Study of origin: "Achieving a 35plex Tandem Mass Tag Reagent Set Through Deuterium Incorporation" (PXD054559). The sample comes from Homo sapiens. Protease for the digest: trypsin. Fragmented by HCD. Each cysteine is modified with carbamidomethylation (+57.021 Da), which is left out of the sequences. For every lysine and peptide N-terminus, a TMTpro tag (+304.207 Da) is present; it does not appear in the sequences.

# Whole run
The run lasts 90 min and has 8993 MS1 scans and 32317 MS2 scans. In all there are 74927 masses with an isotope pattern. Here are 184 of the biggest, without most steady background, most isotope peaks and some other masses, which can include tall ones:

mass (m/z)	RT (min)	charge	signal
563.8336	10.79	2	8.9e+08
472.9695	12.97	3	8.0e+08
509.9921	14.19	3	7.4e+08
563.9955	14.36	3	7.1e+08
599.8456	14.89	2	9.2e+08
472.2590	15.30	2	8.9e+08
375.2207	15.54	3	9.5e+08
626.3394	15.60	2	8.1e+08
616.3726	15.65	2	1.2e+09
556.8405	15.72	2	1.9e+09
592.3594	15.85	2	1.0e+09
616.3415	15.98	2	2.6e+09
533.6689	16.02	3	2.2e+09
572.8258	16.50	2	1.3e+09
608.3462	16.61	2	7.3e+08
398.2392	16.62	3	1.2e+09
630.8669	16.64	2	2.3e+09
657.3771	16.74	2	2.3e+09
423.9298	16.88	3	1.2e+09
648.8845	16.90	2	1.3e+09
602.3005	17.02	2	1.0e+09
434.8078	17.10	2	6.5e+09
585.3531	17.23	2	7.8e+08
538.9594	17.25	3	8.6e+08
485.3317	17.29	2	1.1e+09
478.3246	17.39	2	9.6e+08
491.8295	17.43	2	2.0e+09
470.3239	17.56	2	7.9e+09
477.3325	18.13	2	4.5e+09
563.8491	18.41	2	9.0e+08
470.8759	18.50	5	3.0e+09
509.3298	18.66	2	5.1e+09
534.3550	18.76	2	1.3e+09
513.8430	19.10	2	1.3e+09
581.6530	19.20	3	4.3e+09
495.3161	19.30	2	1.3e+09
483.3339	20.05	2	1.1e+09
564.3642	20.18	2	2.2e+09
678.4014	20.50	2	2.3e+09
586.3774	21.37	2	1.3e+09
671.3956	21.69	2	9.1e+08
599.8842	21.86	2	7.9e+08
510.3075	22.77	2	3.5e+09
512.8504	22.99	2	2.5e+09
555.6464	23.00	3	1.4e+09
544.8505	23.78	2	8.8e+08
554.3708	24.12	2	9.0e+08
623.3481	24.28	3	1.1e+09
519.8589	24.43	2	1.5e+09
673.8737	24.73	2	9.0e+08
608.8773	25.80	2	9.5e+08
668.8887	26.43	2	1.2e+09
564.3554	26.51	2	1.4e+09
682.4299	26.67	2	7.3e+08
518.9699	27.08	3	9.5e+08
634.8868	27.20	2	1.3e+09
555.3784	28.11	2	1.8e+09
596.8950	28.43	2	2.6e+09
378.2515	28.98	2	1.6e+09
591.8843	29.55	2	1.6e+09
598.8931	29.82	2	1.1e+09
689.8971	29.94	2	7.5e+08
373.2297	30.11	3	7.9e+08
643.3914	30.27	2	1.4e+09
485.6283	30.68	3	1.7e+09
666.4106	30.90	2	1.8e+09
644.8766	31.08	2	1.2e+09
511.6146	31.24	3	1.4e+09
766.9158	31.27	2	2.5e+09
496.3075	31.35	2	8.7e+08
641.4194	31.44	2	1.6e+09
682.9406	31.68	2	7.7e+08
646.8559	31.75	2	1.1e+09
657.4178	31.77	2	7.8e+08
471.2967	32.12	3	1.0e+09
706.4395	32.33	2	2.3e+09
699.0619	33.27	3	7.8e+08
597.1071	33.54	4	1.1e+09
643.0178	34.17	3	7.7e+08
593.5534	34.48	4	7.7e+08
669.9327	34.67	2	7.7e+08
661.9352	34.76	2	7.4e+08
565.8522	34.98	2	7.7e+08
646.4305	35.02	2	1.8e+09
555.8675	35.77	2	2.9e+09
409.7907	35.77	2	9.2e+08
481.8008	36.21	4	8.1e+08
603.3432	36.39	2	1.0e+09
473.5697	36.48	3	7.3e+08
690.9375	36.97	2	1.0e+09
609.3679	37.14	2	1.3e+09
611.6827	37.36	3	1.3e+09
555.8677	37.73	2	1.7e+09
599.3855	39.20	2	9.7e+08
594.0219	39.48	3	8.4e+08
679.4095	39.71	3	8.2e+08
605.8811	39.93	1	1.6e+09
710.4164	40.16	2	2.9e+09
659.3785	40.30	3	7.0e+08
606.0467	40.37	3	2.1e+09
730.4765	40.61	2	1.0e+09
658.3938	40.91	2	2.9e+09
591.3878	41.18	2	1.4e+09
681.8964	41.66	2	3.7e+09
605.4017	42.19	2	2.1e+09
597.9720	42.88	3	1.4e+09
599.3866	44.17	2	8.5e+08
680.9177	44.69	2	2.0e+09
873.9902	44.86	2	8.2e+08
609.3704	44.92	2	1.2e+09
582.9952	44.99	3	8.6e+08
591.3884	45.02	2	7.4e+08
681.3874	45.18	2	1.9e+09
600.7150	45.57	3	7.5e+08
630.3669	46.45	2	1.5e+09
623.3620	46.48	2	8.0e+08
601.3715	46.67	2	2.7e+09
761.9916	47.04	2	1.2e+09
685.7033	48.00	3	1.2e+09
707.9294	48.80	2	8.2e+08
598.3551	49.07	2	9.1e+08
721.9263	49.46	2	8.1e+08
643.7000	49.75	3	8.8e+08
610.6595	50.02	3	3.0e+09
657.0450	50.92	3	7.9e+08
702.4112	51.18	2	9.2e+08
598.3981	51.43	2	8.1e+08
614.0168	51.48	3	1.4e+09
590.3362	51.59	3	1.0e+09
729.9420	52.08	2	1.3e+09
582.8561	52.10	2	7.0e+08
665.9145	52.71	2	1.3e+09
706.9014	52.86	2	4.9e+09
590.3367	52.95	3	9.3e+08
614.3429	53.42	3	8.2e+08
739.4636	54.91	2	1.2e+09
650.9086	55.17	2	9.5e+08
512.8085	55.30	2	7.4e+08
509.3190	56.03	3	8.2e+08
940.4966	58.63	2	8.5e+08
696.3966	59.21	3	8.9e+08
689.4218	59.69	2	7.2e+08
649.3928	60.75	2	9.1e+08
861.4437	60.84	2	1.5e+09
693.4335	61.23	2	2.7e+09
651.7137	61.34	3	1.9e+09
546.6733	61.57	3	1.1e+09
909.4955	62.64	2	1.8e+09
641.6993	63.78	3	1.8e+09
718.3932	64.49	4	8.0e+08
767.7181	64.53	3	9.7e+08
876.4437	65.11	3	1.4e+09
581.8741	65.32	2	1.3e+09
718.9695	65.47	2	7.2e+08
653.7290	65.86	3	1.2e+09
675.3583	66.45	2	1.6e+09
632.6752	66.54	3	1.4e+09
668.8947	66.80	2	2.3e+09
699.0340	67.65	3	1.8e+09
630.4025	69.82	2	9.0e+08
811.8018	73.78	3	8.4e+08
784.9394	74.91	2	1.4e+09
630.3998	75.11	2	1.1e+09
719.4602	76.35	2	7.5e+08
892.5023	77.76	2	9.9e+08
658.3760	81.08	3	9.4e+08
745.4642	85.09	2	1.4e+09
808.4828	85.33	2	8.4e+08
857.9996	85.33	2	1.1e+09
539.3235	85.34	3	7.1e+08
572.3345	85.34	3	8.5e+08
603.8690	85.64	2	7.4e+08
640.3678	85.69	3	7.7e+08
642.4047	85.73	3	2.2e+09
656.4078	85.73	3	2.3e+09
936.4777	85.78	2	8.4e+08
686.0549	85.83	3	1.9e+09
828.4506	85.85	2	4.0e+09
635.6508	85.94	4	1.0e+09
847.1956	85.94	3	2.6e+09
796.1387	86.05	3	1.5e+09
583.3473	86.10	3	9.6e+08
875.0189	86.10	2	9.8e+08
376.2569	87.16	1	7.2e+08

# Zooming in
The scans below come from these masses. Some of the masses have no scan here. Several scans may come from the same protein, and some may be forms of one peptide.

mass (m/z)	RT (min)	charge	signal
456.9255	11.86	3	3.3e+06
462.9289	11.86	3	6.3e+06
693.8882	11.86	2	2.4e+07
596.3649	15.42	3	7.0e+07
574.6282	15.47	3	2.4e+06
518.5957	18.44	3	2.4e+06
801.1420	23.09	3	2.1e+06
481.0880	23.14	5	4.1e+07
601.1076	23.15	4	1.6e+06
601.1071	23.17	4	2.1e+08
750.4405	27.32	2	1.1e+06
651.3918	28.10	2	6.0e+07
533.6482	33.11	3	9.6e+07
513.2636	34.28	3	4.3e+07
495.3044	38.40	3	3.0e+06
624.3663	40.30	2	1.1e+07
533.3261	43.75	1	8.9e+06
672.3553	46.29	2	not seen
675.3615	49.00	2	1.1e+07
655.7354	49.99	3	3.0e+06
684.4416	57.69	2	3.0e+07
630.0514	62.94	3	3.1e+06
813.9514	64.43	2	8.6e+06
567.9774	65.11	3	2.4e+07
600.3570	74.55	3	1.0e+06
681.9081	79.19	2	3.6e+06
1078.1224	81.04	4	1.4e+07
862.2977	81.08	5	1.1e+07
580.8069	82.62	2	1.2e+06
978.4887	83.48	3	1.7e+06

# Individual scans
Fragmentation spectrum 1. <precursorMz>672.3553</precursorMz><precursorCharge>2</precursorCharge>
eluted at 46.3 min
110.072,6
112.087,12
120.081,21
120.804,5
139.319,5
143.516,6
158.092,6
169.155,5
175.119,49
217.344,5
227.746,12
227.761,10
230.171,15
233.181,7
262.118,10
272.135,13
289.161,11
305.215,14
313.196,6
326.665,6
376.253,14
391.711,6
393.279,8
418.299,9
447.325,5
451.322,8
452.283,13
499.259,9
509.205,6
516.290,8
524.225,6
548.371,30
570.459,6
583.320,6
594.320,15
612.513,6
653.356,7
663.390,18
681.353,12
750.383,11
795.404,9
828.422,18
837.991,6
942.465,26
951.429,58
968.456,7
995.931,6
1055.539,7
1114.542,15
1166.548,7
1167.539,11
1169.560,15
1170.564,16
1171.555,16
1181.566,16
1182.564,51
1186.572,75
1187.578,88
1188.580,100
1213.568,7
Sequences that fit:
* AW[+31.9898]SFNINR [fairly high]
Protein: NAD kinase 2, mitochondrial (NADK2, Q4G0N4)
Marked peaks:
| m/z | ion |
|---|---|
| 112.087 | Imm-R-NH3 |
| 120.081 | Imm-F |
| 158.092 | y1-NH3 |
| 175.119 | y1 |
| 272.135 | y2-NH3 |
| 289.161 | y2 |
| 305.215 | whole tag |
| 376.253 | b1 |
| 499.259 | y4-NH3 |
| 516.290 | y4 |
| 594.320 | b2 |
| 653.356 | a3 |
| 681.353 | b3 |
| 750.383 | y6 |
| 828.422 | b4 |
| 942.465 | b5 |
| 951.429 | y7-NH3 |
| 968.456 | y7 |
| 1055.539 | b6 |

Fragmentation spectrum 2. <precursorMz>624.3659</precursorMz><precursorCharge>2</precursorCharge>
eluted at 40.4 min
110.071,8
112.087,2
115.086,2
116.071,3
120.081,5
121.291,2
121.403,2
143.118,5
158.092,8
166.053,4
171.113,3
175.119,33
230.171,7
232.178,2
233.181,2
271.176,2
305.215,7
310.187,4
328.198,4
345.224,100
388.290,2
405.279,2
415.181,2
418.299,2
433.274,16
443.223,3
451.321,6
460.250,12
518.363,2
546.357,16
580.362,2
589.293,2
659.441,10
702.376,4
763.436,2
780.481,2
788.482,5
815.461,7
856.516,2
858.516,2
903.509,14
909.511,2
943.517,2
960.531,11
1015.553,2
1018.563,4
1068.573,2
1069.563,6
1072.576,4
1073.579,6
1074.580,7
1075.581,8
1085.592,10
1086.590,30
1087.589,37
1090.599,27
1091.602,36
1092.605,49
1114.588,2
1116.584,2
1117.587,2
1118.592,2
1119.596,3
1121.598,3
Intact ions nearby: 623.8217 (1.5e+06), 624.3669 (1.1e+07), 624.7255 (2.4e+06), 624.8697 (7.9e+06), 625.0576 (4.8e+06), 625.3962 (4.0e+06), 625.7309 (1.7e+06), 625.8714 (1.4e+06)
Sequences that fit:
* QLLEDGIR [high]
Protein: WASH complex subunit 5 (WASHC5, Q12768)
Marked peaks:
| m/z | ion |
|---|---|
| 112.087 | Imm-R-NH3 |
| 143.118 | GI-CO internal |
| 158.092 | y1-NH3 |
| 171.113 | GI internal |
| 175.119 | y1 |
| 271.176 | y2-NH3 |
| 305.215 | whole tag |
| 328.198 | y3-NH3 |
| 345.224 | y3 |
| 405.279 | a1 |
| 415.181 | LEDG internal |
| 433.274 | b1 |
| 443.223 | y4-NH3 |
| 460.250 | y4 |
| 518.363 | a2 |
| 546.357 | b2 |
| 589.293 | y5 |
| 659.441 | b3 |
| 702.376 | y6 |
| 788.482 | b4 |
| 815.461 | y7 |
| 903.509 | b5 |
| 960.531 | b6 |

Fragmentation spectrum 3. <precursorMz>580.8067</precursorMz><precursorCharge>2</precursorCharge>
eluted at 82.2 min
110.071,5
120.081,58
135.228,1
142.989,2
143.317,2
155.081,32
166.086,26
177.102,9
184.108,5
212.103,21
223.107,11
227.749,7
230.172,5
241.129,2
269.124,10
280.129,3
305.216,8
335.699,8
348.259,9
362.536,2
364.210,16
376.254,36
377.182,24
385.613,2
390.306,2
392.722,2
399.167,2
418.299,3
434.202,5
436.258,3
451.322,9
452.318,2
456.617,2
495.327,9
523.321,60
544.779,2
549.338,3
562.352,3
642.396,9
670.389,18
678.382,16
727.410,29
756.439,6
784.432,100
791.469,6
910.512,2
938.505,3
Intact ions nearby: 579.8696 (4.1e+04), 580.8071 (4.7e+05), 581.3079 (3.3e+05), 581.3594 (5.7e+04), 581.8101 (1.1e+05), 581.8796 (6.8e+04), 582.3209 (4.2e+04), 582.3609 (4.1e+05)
Sequences that fit:
* AFFGGPGGF [high]
Protein: DnaJ homolog subfamily C member 7 (DNAJC7, Q99615)
Marked peaks:
| m/z | ion |
|---|---|
| 120.081 | Imm-F |
| 155.081 | GP internal |
| 166.086 | y1 |
| 212.103 | GGP internal |
| 223.107 | y2 |
| 269.124 | GGPG internal |
| 280.129 | y3 |
| 305.216 | whole tag |
| 348.259 | a1 |
| 376.254 | b1 |
| 377.182 | y4 |
| 434.202 | y5 |
| 495.327 | a2 |
| 523.321 | b2 |
| 642.396 | a3 |
| 670.389 | b3 |
| 727.410 | b4 |
| 756.439 | a5 |
| 784.432 | b5 |
| 910.512 | a7 |
| 938.505 | b7 |

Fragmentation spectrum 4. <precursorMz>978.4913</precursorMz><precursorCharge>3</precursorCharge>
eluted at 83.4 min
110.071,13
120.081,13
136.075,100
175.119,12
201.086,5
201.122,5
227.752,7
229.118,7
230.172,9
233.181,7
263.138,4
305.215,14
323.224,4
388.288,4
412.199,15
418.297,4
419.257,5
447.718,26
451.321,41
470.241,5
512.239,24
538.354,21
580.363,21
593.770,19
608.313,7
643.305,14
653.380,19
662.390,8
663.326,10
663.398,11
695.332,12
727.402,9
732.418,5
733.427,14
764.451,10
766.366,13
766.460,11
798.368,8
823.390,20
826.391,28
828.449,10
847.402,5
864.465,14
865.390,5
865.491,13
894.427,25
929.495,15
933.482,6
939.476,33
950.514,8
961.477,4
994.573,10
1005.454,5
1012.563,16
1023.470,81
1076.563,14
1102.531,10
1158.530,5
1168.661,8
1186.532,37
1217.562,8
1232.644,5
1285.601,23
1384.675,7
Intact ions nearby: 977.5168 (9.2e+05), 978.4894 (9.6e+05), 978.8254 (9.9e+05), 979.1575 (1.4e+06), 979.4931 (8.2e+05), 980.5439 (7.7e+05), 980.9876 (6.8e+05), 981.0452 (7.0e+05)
Sequences that fit:
* DENYLYDTNYGSTVDLLDSK [high]
Protein: ETS homologous factor (EHF, Q9NZC4)
Marked peaks:
| m/z | ion |
|---|---|
| 136.075 | Imm-Y |
| 305.215 | whole tag |
| 451.321 | y1 |
| 538.354 | y2 |
| 653.380 | y3 |
| 663.326 | b3 |
| 766.460 | y4 |
| 826.391 | b4 |
| 939.476 | b5 |
| 994.573 | y6 |
| 1102.531 | b6 |
| 1217.562 | b7 |

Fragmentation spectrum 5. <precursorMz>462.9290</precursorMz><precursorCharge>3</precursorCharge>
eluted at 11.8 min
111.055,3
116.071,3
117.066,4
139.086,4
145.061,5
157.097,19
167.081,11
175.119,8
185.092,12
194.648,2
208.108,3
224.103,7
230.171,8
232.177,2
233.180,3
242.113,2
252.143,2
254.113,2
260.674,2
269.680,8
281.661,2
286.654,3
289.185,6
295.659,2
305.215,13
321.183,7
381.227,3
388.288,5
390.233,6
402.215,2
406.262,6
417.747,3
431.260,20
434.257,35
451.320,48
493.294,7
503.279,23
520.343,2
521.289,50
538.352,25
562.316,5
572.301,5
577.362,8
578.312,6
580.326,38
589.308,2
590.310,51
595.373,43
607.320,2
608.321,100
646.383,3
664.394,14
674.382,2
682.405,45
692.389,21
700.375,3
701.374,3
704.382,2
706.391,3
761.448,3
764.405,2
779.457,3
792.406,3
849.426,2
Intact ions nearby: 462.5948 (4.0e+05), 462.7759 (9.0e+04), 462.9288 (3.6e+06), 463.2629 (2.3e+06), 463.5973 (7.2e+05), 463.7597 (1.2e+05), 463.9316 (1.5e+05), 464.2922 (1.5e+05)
Sequences that fit:
* ESSPSGSK [high]
Protein: MICOS complex subunit MIC19 (CHCHD3, Q9NX63)
Marked peaks:
| m/z | ion |
|---|---|
| 117.066 | SG-CO internal |
| 145.061 | SG internal |
| 157.097 | SP-CO internal |
| 167.081 | SP-H2O internal |
| 185.092 | SP internal |
| 224.103 | PSG-H2O internal |
| 242.113 | PSG internal |
| 260.674 | y2-H2O++ |
| 269.680 | y2++ |
| 289.185 | y3-H2O++ |
| 305.215 | whole tag |
| 381.227 | y5-H2O++ |
| 390.233 | y5++ |
| 406.262 | a1 |
| 434.257 | b1 |
| 451.320 | y1 |
| 493.294 | a2 |
| 503.279 | b2-H2O |
| 520.343 | y2-H2O |
| 521.289 | b2 |
| 538.352 | y2 |
| 577.362 | y3-H2O |
| 580.326 | a3 |
| 590.310 | b3-H2O |
| 595.373 | y3 |
| 608.321 | b3 |
| 664.394 | y4-H2O |
| 682.405 | y4 |
| 761.448 | y5-H2O |
| 779.457 | y5 |
| 792.406 | b5 |
| 849.426 | b6 |

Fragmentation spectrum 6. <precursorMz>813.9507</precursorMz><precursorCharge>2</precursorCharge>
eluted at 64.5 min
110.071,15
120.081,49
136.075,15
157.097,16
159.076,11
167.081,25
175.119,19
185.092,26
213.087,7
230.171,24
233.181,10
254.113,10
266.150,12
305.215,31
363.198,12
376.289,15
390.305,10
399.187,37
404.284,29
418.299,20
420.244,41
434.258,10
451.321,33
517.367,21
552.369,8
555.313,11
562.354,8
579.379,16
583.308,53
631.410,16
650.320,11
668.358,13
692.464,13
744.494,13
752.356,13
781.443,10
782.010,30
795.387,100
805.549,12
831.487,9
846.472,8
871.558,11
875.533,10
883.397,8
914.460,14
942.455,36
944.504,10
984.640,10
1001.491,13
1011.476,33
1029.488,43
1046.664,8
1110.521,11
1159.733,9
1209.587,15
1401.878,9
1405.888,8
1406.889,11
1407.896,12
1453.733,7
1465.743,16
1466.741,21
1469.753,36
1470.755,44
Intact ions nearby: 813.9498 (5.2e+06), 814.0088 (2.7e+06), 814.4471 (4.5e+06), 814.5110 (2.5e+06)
Sequences that fit:
* LVNIMPYESTR [medium]
Protein: Receptor-type tyrosine-protein phosphatase S (PTPRS, Q13332) (or a close relative), if the peptide is right
Marked peaks:
| m/z | ion |
|---|---|
| 136.075 | Imm-Y |
| 175.119 | y1 |
| 305.215 | whole tag |
| 363.198 | y3 |
| 390.305 | a1 |
| 418.299 | b1 |
| 517.367 | b2 |
| 631.410 | b3 |
| 744.494 | b4 |
| 752.356 | y6 |
| 875.533 | b5 |
| 883.397 | y7 |
| 1110.521 | y9 |
| 1209.587 | y10 |

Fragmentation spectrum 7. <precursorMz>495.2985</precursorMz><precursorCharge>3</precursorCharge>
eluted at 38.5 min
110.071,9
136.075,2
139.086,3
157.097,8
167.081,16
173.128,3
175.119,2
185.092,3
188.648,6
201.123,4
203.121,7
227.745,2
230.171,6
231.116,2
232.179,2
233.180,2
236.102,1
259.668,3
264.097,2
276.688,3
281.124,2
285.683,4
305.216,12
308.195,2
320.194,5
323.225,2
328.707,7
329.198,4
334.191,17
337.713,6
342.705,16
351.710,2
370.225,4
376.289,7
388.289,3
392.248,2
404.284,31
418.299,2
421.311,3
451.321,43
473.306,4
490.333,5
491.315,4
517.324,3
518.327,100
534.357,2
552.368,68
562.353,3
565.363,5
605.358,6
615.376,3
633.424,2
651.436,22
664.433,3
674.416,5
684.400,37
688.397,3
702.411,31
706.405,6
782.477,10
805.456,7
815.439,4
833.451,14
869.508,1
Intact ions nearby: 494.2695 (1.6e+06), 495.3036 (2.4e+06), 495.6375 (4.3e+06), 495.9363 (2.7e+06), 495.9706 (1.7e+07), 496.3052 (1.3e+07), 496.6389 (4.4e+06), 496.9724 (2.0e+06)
Sequences that fit:
* VNPSMVTK [high]
Protein: WASH complex subunit 5 (WASHC5, Q12768)
Marked peaks:
| m/z | ion |
|---|---|
| 157.097 | PS-CO internal |
| 167.081 | PS-H2O internal |
| 173.128 | VT-CO internal |
| 185.092 | PS internal |
| 201.123 | VT internal |
| 203.121 | MV-CO internal |
| 231.116 | MV internal |
| 276.688 | y2++ |
| 305.216 | whole tag |
| 376.289 | a1 |
| 404.284 | b1 |
| 451.321 | y1 |
| 490.333 | a2 |
| 518.327 | b2 |
| 534.357 | y2-H2O |
| 552.368 | y2 |
| 615.376 | b3 |
| 633.424 | y3-H2O |
| 651.436 | y3 |
| 674.416 | a4 |
| 684.400 | b4-H2O |
| 702.411 | b4 |
| 782.477 | y4 |
| 805.456 | a5 |
| 815.439 | b5-H2O |
| 833.451 | b5 |
| 869.508 | y5 |

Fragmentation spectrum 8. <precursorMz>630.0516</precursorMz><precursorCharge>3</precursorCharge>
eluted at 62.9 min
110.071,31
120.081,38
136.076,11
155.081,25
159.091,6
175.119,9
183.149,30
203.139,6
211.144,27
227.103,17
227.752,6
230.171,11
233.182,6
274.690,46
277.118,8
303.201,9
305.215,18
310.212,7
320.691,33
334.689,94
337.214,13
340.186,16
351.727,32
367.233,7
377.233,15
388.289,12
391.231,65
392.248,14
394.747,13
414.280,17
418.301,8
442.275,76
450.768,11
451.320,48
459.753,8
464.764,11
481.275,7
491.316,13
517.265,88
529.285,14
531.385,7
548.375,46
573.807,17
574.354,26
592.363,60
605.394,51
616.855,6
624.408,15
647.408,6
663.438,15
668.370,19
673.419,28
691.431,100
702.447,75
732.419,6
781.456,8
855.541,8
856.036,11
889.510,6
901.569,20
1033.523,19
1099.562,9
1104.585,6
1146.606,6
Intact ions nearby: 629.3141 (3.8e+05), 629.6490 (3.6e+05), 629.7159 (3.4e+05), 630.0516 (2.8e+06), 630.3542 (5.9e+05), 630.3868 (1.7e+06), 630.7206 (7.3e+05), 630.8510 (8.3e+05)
Sequences that fit:
* SVTVPLVGEPGPK [high]
Protein: Vacuolar protein sorting-associated protein 72 homolog (VPS72, Q15906)
Marked peaks:
| m/z | ion |
|---|---|
| 274.690 | y2++ |
| 303.201 | y3++ |
| 305.215 | whole tag |
| 310.212 | VPL internal |
| 351.727 | y4++ |
| 367.233 | PLVG internal |
| 392.248 | b1 |
| 451.320 | y1 |
| 491.316 | b2 |
| 548.375 | y2 |
| 574.354 | b3-H2O |
| 592.363 | b3 |
| 605.394 | y3 |
| 663.438 | a4 |
| 673.419 | b4-H2O |
| 691.431 | b4 |
| 702.447 | y4 |
| 901.569 | b6 |

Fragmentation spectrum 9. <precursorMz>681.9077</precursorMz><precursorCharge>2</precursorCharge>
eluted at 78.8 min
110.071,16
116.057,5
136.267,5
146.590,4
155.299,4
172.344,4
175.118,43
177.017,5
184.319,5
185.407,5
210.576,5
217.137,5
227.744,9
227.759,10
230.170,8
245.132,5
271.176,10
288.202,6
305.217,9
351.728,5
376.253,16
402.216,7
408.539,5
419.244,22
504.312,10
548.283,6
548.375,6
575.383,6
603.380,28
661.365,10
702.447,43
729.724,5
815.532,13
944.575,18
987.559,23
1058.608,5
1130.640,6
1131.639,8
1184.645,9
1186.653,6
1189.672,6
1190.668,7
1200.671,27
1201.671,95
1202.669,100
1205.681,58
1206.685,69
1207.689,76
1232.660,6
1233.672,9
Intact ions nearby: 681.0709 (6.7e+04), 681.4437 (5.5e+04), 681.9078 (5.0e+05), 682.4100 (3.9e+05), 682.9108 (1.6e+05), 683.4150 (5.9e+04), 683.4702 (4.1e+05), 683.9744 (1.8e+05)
Sequences that fit:
* AAGVVLEMIR [high]
Protein: RuvB-like 2 (RUVBL2, Q9Y230)
Marked peaks:
| m/z | ion |
|---|---|
| 175.118 | y1 |
| 271.176 | y2-NH3 |
| 288.202 | y2 |
| 305.217 | whole tag |
| 376.253 | b1 |
| 402.216 | y3-NH3 |
| 419.244 | y3 |
| 504.312 | b3 |
| 548.283 | y4 |
| 575.383 | a4 |
| 603.380 | b4 |
| 661.365 | y5 |
| 702.447 | b5 |
| 815.532 | b6 |
| 944.575 | b7 |
| 987.559 | y9 |

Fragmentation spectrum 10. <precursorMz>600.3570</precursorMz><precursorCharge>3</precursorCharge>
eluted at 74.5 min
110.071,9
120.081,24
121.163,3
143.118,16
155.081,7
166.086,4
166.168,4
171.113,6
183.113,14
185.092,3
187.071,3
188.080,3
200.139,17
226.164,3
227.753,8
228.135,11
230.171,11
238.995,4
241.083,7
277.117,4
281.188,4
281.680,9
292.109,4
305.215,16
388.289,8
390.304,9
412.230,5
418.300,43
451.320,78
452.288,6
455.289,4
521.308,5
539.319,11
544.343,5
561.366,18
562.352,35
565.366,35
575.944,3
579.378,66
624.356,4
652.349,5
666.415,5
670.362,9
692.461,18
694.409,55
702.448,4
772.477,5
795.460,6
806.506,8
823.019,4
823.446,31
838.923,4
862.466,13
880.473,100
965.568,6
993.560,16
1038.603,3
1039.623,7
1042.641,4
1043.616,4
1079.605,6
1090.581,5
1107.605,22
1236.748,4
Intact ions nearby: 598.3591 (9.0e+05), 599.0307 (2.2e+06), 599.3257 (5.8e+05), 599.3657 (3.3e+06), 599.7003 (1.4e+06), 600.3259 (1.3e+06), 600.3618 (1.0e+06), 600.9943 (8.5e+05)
Sequences that fit:
* LFEEGLNIQK [high]
Protein: Centrosomal protein of 95 kDa (CEP95, Q96GE4)
Marked peaks:
| m/z | ion |
|---|---|
| 120.081 | Imm-F |
| 143.118 | GL-CO internal |
| 171.113 | GL internal |
| 187.071 | EG internal |
| 200.139 | LN-CO internal |
| 226.164 | y1++ |
| 228.135 | LN internal |
| 277.117 | FE internal |
| 281.680 | y2-NH3++ |
| 305.215 | whole tag |
| 390.304 | a1 |
| 418.300 | b1 |
| 451.320 | y1 |
| 561.366 | y2-H2O |
| 562.352 | y2-NH3 |
| 565.366 | b2 |
| 579.378 | y2 |
| 666.415 | a3 |
| 692.461 | y3 |
| 694.409 | b3 |
| 795.460 | a4 |
| 806.506 | y4 |
| 823.446 | b4 |
| 862.466 | b5-H2O |
| 880.473 | b5 |
| 965.568 | a6 |
| 993.560 | b6 |
| 1079.605 | a7 |
| 1090.581 | b7-NH3 |
| 1107.605 | b7 |

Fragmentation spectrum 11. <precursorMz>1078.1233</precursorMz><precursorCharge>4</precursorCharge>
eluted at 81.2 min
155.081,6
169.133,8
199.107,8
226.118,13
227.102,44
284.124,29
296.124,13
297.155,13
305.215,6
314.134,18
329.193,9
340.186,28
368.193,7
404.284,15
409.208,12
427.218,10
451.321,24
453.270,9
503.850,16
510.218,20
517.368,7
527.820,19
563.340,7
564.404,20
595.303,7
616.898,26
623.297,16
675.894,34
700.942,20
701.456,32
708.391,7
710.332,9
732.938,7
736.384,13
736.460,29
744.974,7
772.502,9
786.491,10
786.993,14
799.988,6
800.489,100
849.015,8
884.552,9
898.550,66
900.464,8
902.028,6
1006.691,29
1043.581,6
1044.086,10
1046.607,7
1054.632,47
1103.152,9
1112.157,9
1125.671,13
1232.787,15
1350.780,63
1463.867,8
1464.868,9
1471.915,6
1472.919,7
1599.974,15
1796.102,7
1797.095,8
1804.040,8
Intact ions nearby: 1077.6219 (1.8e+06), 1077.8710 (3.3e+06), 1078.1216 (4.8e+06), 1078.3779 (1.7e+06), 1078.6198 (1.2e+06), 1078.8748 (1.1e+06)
Sequences that fit:
* VLGKPEPAAQPVPESLPGEPEILPQAPANAHLK picked at isotope +2 [high]
Protein: Protein AATF (AATF, Q9NY61)
Marked peaks:
| m/z | ion |
|---|---|
| 155.081 | PG internal |
| 199.107 | PE-CO internal |
| 226.118 | QP internal |
| 227.102 | PE internal |
| 284.124 | PGE internal |
| 296.124 | PES-H2O internal |
| 297.155 | AQP internal |
| 305.215 | whole tag |
| 314.134 | PES internal |
| 340.186 | PEI internal |
| 368.193 | PAAQ internal |
| 404.284 | b1 |
| 427.218 | PESL internal |
| 451.321 | y1 |
| 453.270 | PEIL internal |
| 503.850 | b4++ |
| 510.218 | PGEPE internal |
| 517.368 | b2 |
| 527.820 | y7++ |
| 563.340 | y8++ |
| 564.404 | y2 |
| 616.898 | b6++ |
| 675.894 | y10++ |
| 700.942 | b8++ |
| 736.460 | b9++ |
| 772.502 | y4 |
| 800.489 | b10++ |
| 849.015 | b11++ |
| 898.550 | b12++ |
| 902.028 | y14++ |
| 1006.691 | b4 |
| 1043.581 | y17++ |
| 1044.086 | y17++ 13C |
| 1046.607 | b15-NH3++ |
| 1054.632 | y7 |
| 1103.152 | b16-NH3++ |
| 1125.671 | y8 |
| 1232.787 | b6 |
| 1350.780 | y10 |
| 1463.867 | y11 |
| 1464.868 | y11 13C |
| 1471.915 | b9 |
| 1472.919 | b9 13C |
| 1599.974 | b10 |
| 1796.102 | b12 |
| 1797.095 | b12 13C |

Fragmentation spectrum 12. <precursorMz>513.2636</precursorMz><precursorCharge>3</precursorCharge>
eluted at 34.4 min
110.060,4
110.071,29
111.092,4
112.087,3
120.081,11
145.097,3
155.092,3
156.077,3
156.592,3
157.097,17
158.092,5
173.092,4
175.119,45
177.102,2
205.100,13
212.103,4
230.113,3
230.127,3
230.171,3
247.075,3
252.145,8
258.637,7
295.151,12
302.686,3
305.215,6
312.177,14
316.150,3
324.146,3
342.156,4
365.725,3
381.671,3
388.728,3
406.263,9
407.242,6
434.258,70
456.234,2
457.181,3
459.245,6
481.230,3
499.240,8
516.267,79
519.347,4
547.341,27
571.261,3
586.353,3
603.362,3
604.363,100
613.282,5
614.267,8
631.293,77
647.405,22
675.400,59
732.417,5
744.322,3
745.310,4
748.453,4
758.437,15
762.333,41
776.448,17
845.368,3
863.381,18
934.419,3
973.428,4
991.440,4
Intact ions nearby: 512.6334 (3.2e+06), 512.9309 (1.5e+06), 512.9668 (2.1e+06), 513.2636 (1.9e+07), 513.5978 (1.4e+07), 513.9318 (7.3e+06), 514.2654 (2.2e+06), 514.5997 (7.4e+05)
Sequences that fit:
* ELGATMDGFHR [high]
Protein: WASH complex subunit 5 (WASHC5, Q12768)
Marked peaks:
| m/z | ion |
|---|---|
| 110.071 | Imm-H |
| 112.087 | Imm-R-NH3 |
| 120.081 | Imm-F |
| 145.097 | AT-CO internal |
| 156.592 | y2++ |
| 158.092 | y1-NH3 |
| 173.092 | AT internal |
| 175.119 | y1 |
| 212.103 | GAT-H2O internal |
| 230.113 | GAT internal |
| 230.127 | y3++ |
| 247.075 | MD internal |
| 258.637 | y4++ |
| 295.151 | y2-NH3 |
| 305.215 | whole tag |
| 312.177 | y2 |
| 316.150 | y5++ |
| 342.156 | GFH internal |
| 381.671 | y6++ |
| 406.263 | a1 |
| 434.258 | b1 |
| 457.181 | DGFH internal |
| 459.245 | y3 |
| 499.240 | y4-NH3 |
| 516.267 | y4 |
| 519.347 | a2 |
| 547.341 | b2 |
| 586.353 | b3-H2O |
| 604.363 | b3 |
| 613.282 | y5-H2O |
| 614.267 | y5-NH3 |
| 631.293 | y5 |
| 647.405 | a4 |
| 675.400 | b4 |
| 744.322 | y6-H2O |
| 745.310 | y6-NH3 |
| 748.453 | a5 |
| 758.437 | b5-H2O |
| 762.333 | y6 |
| 776.448 | b5 |
| 845.368 | y7-H2O |
| 863.381 | y7 |
| 934.419 | y8 |
| 973.428 | y9-H2O |
| 991.440 | y9 |

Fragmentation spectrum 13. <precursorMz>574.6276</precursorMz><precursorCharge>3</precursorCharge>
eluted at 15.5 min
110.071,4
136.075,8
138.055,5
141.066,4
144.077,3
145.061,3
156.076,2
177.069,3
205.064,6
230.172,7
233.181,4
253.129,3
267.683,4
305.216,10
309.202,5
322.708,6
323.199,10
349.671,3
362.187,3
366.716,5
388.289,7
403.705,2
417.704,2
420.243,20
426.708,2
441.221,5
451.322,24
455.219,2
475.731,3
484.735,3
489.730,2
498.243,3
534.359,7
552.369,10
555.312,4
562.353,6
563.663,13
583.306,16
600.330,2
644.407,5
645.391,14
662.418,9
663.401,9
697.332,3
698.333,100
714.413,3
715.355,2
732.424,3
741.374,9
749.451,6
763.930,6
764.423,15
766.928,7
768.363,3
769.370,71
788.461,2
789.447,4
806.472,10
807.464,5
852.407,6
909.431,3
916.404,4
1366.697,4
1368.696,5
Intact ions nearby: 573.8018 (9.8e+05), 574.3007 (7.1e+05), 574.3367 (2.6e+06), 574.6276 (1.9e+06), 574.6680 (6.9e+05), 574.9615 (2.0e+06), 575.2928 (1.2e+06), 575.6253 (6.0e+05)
Sequences that fit:
* DYDAM[+15.9949]GSQT[-18.0106]K [medium]
Protein: RuvB-like 2 (RUVBL2, Q9Y230), if the peptide is right
Marked peaks:
| m/z | ion |
|---|---|
| 136.075 | Imm-Y |
| 145.061 | GS internal |
| 177.069 | M[+15.9949]G-CO internal |
| 205.064 | M[+15.9949]G internal |
| 267.683 | y2++ |
| 305.216 | whole tag |
| 322.708 | y3-H2O++ |
| 323.199 | y3-NH3++ |
| 366.716 | y4-NH3++ |
| 420.243 | b1 |
| 451.322 | y1 |
| 534.359 | y2 |
| 555.312 | a2 |
| 583.306 | b2 |
| 644.407 | y3-H2O |
| 645.391 | y3-NH3 |
| 662.418 | y3 |
| 698.333 | b3 |
| 732.424 | y4-NH3 |
| 741.374 | a4 |
| 749.451 | y4 |
| 769.370 | b4 |
| 788.461 | y5-H2O |
| 789.447 | y5-NH3 |
| 806.472 | y5 |
| 852.407 | b5-CH4SO |
| 909.431 | b6-CH4SO |
| 916.404 | b5 |

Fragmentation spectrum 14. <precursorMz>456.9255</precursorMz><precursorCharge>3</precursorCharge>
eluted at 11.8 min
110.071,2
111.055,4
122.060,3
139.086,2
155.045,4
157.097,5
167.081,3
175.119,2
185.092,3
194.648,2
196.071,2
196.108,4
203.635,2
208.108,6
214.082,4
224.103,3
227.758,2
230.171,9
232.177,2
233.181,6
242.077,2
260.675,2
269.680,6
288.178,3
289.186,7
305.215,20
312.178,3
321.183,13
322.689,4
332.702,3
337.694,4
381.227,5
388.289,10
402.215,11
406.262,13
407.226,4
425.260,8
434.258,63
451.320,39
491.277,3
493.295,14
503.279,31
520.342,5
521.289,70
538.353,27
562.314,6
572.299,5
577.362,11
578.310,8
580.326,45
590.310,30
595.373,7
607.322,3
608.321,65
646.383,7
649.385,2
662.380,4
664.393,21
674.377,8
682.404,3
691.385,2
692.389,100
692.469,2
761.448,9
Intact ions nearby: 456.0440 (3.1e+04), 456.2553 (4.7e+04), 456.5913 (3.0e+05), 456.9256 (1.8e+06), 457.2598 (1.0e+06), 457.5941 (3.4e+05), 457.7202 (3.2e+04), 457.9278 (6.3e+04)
Sequences that fit: unidentified

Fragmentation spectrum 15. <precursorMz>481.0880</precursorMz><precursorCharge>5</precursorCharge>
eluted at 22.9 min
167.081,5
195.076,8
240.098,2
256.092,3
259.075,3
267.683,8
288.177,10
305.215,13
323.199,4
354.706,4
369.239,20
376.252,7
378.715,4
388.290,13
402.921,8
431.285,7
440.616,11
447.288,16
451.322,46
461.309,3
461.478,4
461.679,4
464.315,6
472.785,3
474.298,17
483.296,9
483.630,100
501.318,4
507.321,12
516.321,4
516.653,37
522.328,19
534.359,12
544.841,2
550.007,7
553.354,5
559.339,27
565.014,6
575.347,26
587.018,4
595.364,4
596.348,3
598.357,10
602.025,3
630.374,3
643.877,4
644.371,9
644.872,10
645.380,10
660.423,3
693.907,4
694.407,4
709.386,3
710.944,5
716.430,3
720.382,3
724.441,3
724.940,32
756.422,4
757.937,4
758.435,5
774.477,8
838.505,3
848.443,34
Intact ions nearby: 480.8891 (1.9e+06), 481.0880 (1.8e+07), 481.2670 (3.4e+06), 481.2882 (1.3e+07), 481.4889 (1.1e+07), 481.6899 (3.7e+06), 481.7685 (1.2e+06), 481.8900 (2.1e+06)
Sequences that fit:
* RKPDTIEVQQM[+15.9949]K [high]
Protein: Ezrin (EZR, P15311) (or a close relative)
Marked peaks:
| m/z | ion |
|---|---|
| 305.215 | whole tag |
| 369.239 | b4+++ |
| 402.921 | b5+++ |
| 440.616 | b6+++ |
| 451.322 | y1 |
| 483.630 | b7+++ |
| 516.653 | b8+++ |
| 534.359 | y2-CH4SO |
| 544.841 | b4-NH3++ |
| 553.354 | b4++ |
| 559.339 | b9+++ |
| 595.364 | b5-NH3++ |
| 598.357 | y2 |
| 602.025 | b10+++ |
| 660.423 | b6++ |
| 709.386 | y3-NH3 |
| 716.430 | b7-NH3++ |
| 724.940 | b7++ |
| 774.477 | b8++ |
| 838.505 | b9++ |

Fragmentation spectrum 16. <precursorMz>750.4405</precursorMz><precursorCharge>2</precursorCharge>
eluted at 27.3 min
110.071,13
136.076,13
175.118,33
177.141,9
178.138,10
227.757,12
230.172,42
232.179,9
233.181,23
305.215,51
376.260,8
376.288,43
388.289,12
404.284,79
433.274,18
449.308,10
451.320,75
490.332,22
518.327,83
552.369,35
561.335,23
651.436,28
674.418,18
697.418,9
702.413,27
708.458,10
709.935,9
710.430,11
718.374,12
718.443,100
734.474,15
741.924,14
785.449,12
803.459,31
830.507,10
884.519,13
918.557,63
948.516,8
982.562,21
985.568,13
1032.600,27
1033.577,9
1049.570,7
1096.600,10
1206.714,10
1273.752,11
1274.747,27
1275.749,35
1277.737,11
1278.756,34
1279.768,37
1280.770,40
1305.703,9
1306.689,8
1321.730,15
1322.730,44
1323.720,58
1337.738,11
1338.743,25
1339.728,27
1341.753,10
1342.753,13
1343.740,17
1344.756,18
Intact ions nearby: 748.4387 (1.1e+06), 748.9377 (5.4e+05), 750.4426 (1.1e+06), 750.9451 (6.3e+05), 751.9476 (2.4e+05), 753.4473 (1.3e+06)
Relative to scan 7, this peptide measures about 15.99 Da heavier. The peaks in common include scan 7's b1, b2, b4, y1, y2 and y3.
Sequences that fit:
* VNPSM[+15.9949]VTK [high]
Protein: WASH complex subunit 5 (WASHC5, Q12768)
Marked peaks:
| m/z | ion |
|---|---|
| 305.215 | whole tag |
| 376.288 | a1 |
| 404.284 | b1 |
| 451.320 | y1 |
| 490.332 | a2 |
| 518.327 | b2 |
| 552.369 | y2 |
| 651.436 | y3 |
| 674.418 | a4 |
| 702.413 | b4 |
| 718.443 | precursor-CH4SO++ |
| 734.474 | y4-CH4SO |
| 741.924 | precursor-NH3++ |
| 785.449 | b5-CH4SO |
| 884.519 | b6-CH4SO |
| 918.557 | y6-CH4SO |
| 948.516 | b6 |
| 982.562 | y6 |
| 985.568 | b7-CH4SO |
| 1032.600 | y7-CH4SO |
| 1049.570 | b7 |
| 1096.600 | y7 |

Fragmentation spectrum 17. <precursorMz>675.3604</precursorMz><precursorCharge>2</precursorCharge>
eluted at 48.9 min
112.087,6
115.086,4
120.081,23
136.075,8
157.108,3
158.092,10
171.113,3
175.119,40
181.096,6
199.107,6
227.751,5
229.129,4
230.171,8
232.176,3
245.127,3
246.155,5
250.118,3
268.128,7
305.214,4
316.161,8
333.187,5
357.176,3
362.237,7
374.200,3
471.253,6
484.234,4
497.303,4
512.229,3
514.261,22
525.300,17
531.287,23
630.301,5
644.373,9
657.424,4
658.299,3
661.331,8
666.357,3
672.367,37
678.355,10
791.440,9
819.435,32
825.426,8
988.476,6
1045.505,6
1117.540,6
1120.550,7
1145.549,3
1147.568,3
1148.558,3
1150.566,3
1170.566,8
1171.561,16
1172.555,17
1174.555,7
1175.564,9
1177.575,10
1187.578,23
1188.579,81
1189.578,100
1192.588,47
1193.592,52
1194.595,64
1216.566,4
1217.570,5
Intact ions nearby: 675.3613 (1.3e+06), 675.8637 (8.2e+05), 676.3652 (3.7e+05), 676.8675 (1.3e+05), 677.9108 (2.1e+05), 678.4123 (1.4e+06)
Sequences that fit:
* GYFFPTSAR [high]
Protein: 7-dehydrocholesterol reductase (DHCR7, Q9UBM7)
Marked peaks:
| m/z | ion |
|---|---|
| 112.087 | Imm-R-NH3 |
| 120.081 | Imm-F |
| 136.075 | Imm-Y |
| 157.108 | y1-H2O |
| 158.092 | y1-NH3 |
| 175.119 | y1 |
| 229.129 | y2-NH3 |
| 246.155 | y2 |
| 305.214 | whole tag |
| 316.161 | y3-NH3 |
| 333.187 | y3 |
| 357.176 | PTSA internal |
| 362.237 | b1 |
| 497.303 | a2 |
| 514.261 | y5-NH3 |
| 525.300 | b2 |
| 531.287 | y5 |
| 644.373 | a3 |
| 661.331 | y6-NH3 |
| 666.357 | precursor-H2O++ |
| 672.367 | b3 |
| 678.355 | y6 |
| 791.440 | a4 |
| 819.435 | b4 |
| 825.426 | y7 |
| 988.476 | y8 |

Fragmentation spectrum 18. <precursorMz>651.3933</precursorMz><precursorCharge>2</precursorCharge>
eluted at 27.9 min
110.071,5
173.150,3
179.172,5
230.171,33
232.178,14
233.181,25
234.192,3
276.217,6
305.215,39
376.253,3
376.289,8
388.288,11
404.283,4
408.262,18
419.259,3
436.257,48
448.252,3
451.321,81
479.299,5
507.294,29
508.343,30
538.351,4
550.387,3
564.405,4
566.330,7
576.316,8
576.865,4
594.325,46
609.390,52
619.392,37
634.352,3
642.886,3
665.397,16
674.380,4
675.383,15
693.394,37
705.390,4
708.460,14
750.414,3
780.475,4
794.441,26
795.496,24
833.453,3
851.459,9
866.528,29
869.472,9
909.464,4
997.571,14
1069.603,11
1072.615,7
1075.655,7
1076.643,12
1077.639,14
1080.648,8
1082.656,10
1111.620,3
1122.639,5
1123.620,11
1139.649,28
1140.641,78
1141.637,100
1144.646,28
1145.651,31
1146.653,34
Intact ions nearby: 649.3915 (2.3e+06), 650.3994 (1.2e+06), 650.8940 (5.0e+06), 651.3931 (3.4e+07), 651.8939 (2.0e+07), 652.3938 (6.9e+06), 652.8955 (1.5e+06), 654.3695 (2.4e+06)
Sequences that fit:
* MASVTGK [high]
Protein: Glycerol-3-phosphate dehydrogenase, mitochondrial (GPD2, P43304)
Marked peaks:
| m/z | ion |
|---|---|
| 305.215 | whole tag |
| 408.262 | a1 |
| 436.257 | b1 |
| 451.321 | y1 |
| 479.299 | a2 |
| 507.294 | b2 |
| 508.343 | y2 |
| 566.330 | a3 |
| 576.316 | b3-H2O |
| 594.325 | b3 |
| 609.390 | y3 |
| 665.397 | a4 |
| 675.383 | b4-H2O |
| 693.394 | b4 |
| 708.460 | y4 |
| 794.441 | b5 |
| 795.496 | y5 |
| 833.453 | b6-H2O |
| 851.459 | b6 |
| 866.528 | y6 |

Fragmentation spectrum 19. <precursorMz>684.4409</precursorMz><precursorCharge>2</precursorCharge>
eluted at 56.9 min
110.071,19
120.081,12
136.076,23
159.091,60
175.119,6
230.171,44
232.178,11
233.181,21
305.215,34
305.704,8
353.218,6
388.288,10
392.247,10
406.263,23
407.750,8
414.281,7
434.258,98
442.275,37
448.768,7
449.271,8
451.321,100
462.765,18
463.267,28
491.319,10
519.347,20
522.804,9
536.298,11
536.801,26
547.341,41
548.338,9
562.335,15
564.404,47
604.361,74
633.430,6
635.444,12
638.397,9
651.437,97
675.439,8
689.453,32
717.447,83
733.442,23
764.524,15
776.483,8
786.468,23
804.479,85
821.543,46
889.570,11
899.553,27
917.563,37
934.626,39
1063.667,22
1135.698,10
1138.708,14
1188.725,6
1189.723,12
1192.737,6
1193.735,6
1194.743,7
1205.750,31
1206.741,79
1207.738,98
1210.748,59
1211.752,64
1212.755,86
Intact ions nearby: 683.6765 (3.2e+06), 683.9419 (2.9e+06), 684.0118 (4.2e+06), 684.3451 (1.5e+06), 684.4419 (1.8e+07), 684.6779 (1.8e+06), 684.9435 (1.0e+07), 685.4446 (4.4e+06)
Sequences that fit:
* ELGISIK [medium]
* ELGISLK [very low]
Leucine and isoleucine cannot be told apart here.
Protein: Small ribosomal subunit protein uS10m (MRPS10, P82664) (or a close relative)
Marked peaks, assuming the first:
| m/z | ion |
|---|---|
| 305.215 | whole tag |
| 406.263 | a1 |
| 434.258 | b1 |
| 451.321 | y1 |
| 519.347 | a2 |
| 547.341 | b2 |
| 564.404 | y2 |
| 604.361 | b3 |
| 633.430 | y3-H2O |
| 651.437 | y3 |
| 675.439 | precursor-H2O++ |
| 689.453 | a4 |
| 717.447 | b4 |
| 764.524 | y4 |
| 776.483 | a5 |
| 786.468 | b5-H2O |
| 804.479 | b5 |
| 821.543 | y5 |
| 889.570 | a6 |
| 899.553 | b6-H2O |
| 917.563 | b6 |
| 934.626 | y6 |

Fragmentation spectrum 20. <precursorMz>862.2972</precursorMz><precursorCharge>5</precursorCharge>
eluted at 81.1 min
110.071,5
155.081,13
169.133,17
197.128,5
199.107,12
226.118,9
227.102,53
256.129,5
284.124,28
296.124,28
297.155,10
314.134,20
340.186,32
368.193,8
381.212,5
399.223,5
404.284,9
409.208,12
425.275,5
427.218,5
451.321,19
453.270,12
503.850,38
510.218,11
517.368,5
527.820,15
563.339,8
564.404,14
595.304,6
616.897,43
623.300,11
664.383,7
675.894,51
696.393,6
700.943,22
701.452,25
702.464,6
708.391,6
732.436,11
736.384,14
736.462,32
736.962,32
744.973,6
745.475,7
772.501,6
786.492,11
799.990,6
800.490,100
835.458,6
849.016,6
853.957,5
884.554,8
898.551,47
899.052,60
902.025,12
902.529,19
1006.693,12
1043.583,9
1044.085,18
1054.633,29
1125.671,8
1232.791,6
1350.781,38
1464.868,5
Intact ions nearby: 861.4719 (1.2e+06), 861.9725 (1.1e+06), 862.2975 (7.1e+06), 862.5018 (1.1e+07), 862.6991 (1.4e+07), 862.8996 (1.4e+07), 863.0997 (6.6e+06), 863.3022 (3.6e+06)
Sequences that fit:
* VLGKPEPAAQPVPESLPGEPEILPQAPANAHLK [high]
Protein: Protein AATF (AATF, Q9NY61)
Marked peaks:
| m/z | ion |
|---|---|
| 110.071 | Imm-H |
| 155.081 | PG internal |
| 169.133 | PV-CO internal |
| 197.128 | PV internal |
| 199.107 | PE-CO internal |
| 226.118 | QP internal |
| 227.102 | PE internal |
| 284.124 | PGE internal |
| 296.124 | PES-H2O internal |
| 297.155 | AQP internal |
| 314.134 | PES internal |
| 340.186 | PEI internal |
| 368.193 | PAAQ internal |
| 404.284 | b1 |
| 427.218 | PESL internal |
| 451.321 | y1 |
| 453.270 | PEIL internal |
| 503.850 | b4++ |
| 510.218 | PGEPE internal |
| 517.368 | b2 |
| 527.820 | y7++ |
| 563.339 | y8++ |
| 564.404 | y2 |
| 616.897 | b6++ |
| 623.300 | PGEPEI internal |
| 675.894 | y10++ |
| 700.943 | b8++ |
| 732.436 | y11++ |
| 736.462 | b9++ |
| 736.962 | b9++ 13C |
| 772.501 | y4 |
| 800.490 | b10++ |
| 849.016 | b11++ |
| 898.551 | b12++ |
| 899.052 | b12++ 13C |
| 902.025 | y14++ |
| 902.529 | y14++ 13C |
| 1006.693 | b4 |
| 1043.583 | y17++ |
| 1044.085 | y17++ 13C |
| 1054.633 | y7 |
| 1125.671 | y8 |
| 1232.791 | b6 |
| 1350.781 | y10 |

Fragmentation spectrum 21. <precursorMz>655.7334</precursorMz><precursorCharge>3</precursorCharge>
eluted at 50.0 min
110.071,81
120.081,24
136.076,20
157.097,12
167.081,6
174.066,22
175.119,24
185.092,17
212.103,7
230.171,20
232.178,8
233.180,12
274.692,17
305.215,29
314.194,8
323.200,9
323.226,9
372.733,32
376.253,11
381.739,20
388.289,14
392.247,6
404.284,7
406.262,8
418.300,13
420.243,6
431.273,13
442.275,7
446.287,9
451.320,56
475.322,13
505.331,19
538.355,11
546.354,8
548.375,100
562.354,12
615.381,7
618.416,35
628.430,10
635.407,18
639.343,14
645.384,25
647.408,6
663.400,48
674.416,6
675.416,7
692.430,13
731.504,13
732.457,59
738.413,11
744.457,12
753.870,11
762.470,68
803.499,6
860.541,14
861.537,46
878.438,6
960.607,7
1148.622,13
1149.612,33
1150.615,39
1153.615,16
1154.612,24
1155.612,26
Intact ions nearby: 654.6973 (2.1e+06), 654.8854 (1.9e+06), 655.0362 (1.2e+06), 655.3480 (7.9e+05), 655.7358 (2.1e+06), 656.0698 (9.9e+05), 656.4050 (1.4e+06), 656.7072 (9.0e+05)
Sequences that fit:
* AVSTVVVTTAPSPK [high]
Protein: Nuclear factor related to kappa-B-binding protein (NFRKB, Q6P4R8)
Marked peaks:
| m/z | ion |
|---|---|
| 274.692 | y2++ |
| 305.215 | whole tag |
| 376.253 | b1 |
| 451.320 | y1 |
| 475.322 | b2 |
| 548.375 | y2 |
| 562.354 | b3 |
| 635.407 | y3 |
| 645.384 | b4-H2O |
| 663.400 | b4 |
| 732.457 | y4 |
| 744.457 | b5-H2O |
| 762.470 | b5 |
| 803.499 | y5 |
| 861.537 | b6 |
| 960.607 | b7 |

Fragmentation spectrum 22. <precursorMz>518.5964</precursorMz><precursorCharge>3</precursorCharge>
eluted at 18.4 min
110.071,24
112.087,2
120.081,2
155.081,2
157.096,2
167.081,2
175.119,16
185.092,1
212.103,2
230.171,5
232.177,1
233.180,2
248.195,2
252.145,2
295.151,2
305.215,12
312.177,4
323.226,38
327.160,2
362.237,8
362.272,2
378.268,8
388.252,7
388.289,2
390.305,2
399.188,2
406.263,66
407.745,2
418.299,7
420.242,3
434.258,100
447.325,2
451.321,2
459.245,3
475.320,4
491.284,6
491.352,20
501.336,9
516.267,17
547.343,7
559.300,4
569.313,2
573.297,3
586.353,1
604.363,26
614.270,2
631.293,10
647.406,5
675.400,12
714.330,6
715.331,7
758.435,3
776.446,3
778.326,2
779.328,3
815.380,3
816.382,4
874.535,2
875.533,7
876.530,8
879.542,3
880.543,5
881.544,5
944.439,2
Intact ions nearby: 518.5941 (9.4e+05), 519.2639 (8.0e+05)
Relative to scan 12, this peptide measures about 16.00 Da heavier. Recurring here: that scan's b3, b4, b5, y1, y2, y3, y4 and y5. Moved by the same mass: scan 12's y6 to 778.326.
Sequences that fit:
* ELGATM[+15.9949]DGFHR [high]
Protein: WASH complex subunit 5 (WASHC5, Q12768)
Marked peaks:
| m/z | ion |
|---|---|
| 110.071 | Imm-H |
| 112.087 | Imm-R-NH3 |
| 120.081 | Imm-F |
| 175.119 | y1 |
| 295.151 | y2-NH3 |
| 305.215 | whole tag |
| 312.177 | y2 |
| 406.263 | a1 |
| 434.258 | b1 |
| 459.245 | y3 |
| 516.267 | y4 |
| 547.343 | b2 |
| 586.353 | b3-H2O |
| 604.363 | b3 |
| 614.270 | y5-NH3 |
| 631.293 | y5 |
| 647.406 | a4 |
| 675.400 | b4 |
| 714.330 | y6-CH4SO |
| 758.435 | b5-H2O |
| 776.446 | b5 |
| 778.326 | y6 |
| 815.380 | y7-CH4SO |

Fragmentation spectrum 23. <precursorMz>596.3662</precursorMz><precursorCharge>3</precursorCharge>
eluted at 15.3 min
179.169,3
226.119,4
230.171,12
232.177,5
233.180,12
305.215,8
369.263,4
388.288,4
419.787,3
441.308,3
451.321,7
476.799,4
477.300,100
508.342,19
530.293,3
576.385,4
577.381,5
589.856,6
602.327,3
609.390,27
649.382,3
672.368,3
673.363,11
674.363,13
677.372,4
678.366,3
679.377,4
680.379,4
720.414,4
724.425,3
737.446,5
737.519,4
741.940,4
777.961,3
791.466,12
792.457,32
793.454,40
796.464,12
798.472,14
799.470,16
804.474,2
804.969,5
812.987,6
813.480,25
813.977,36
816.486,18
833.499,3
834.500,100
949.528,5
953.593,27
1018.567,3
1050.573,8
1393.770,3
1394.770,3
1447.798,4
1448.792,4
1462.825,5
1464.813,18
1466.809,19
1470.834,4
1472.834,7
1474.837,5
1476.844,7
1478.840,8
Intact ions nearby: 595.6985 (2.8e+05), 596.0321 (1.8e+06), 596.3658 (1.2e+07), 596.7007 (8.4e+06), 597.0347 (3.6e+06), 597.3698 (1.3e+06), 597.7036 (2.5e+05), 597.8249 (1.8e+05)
Sequences that fit:
* KTDPQTGK [high]
Protein: Glycerol-3-phosphate dehydrogenase, mitochondrial (GPD2, P43304)
Marked peaks:
| m/z | ion |
|---|---|
| 226.119 | PQ internal |
| 305.215 | whole tag |
| 369.263 | b1++ |
| 419.787 | b2++ |
| 451.321 | y1 |
| 477.300 | b3++ |
| 508.342 | y2 |
| 589.856 | b5++ |
| 609.390 | y3 |
| 737.446 | y4 |
| 737.519 | b1 |
| 816.486 | y5-H2O |
| 834.500 | y5 |
| 949.528 | y6 |
| 953.593 | b3 |
| 1050.573 | y7 |

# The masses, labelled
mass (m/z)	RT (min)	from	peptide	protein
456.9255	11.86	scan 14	unknown	-
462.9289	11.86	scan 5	ESSPSGSK	CHCHD3
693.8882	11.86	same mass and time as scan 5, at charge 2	ESSPSGSK	CHCHD3
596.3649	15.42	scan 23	KTDPQTGK	GPD2
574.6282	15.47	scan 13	DYDAM[+15.9949]GSQT[-18.0106]K (uncertain)	RUVBL2, if the peptide is right
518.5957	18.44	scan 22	ELGATM[+15.9949]DGFHR	WASHC5
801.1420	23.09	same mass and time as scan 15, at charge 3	RKPDTIEVQQM[+15.9949]K	EZR (or a close relative)
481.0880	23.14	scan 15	RKPDTIEVQQM[+15.9949]K	EZR (or a close relative)
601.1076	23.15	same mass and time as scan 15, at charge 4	RKPDTIEVQQM[+15.9949]K	EZR (or a close relative)
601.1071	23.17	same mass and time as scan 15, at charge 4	RKPDTIEVQQM[+15.9949]K	EZR (or a close relative)
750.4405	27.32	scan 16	VNPSM[+15.9949]VTK	WASHC5
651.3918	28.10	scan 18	MASVTGK	GPD2
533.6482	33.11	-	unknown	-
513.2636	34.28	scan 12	ELGATMDGFHR	WASHC5
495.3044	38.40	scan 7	VNPSMVTK	WASHC5
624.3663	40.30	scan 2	QLLEDGIR	WASHC5
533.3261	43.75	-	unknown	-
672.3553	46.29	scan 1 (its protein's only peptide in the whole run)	AW[+31.9898]SFNINR	NADK2 (rests on one peptide)
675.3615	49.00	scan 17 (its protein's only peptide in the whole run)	GYFFPTSAR	DHCR7 (rests on one peptide)
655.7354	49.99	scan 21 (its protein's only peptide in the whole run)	AVSTVVVTTAPSPK	NFRKB (rests on one peptide)
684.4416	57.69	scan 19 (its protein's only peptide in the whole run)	ELGISIK (I or L uncertain)	MRPS10 (or a close relative) (rests on one peptide)
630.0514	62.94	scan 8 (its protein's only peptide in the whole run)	SVTVPLVGEPGPK	VPS72 (rests on one peptide)
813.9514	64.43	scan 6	LVNIMPYESTR (uncertain)	PTPRS (or a close relative), if the peptide is right
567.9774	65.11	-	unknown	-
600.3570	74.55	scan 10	LFEEGLNIQK	CEP95
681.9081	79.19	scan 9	AAGVVLEMIR	RUVBL2
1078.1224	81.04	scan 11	VLGKPEPAAQPVPESLPGEPEILPQAPANAHLK picked at isotope +2	AATF
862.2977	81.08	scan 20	VLGKPEPAAQPVPESLPGEPEILPQAPANAHLK	AATF
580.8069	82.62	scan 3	AFFGGPGGF	DNAJC7
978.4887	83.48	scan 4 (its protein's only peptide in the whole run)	DENYLYDTNYGSTVDLLDSK	EHF (rests on one peptide)

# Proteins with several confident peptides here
- Scans 2, 7, 12, 16 and 22: 3 peptides of WASH complex subunit 5 (WASHC5, Q12768). These scans cover residues 574-581, 704-711 and 743-753 of its 1159 residues.
- Scans 18 and 23: 2 peptides of Glycerol-3-phosphate dehydrogenase, mitochondrial (GPD2, P43304). These scans cover residues 255-262 and 511-517 of its 727 residues.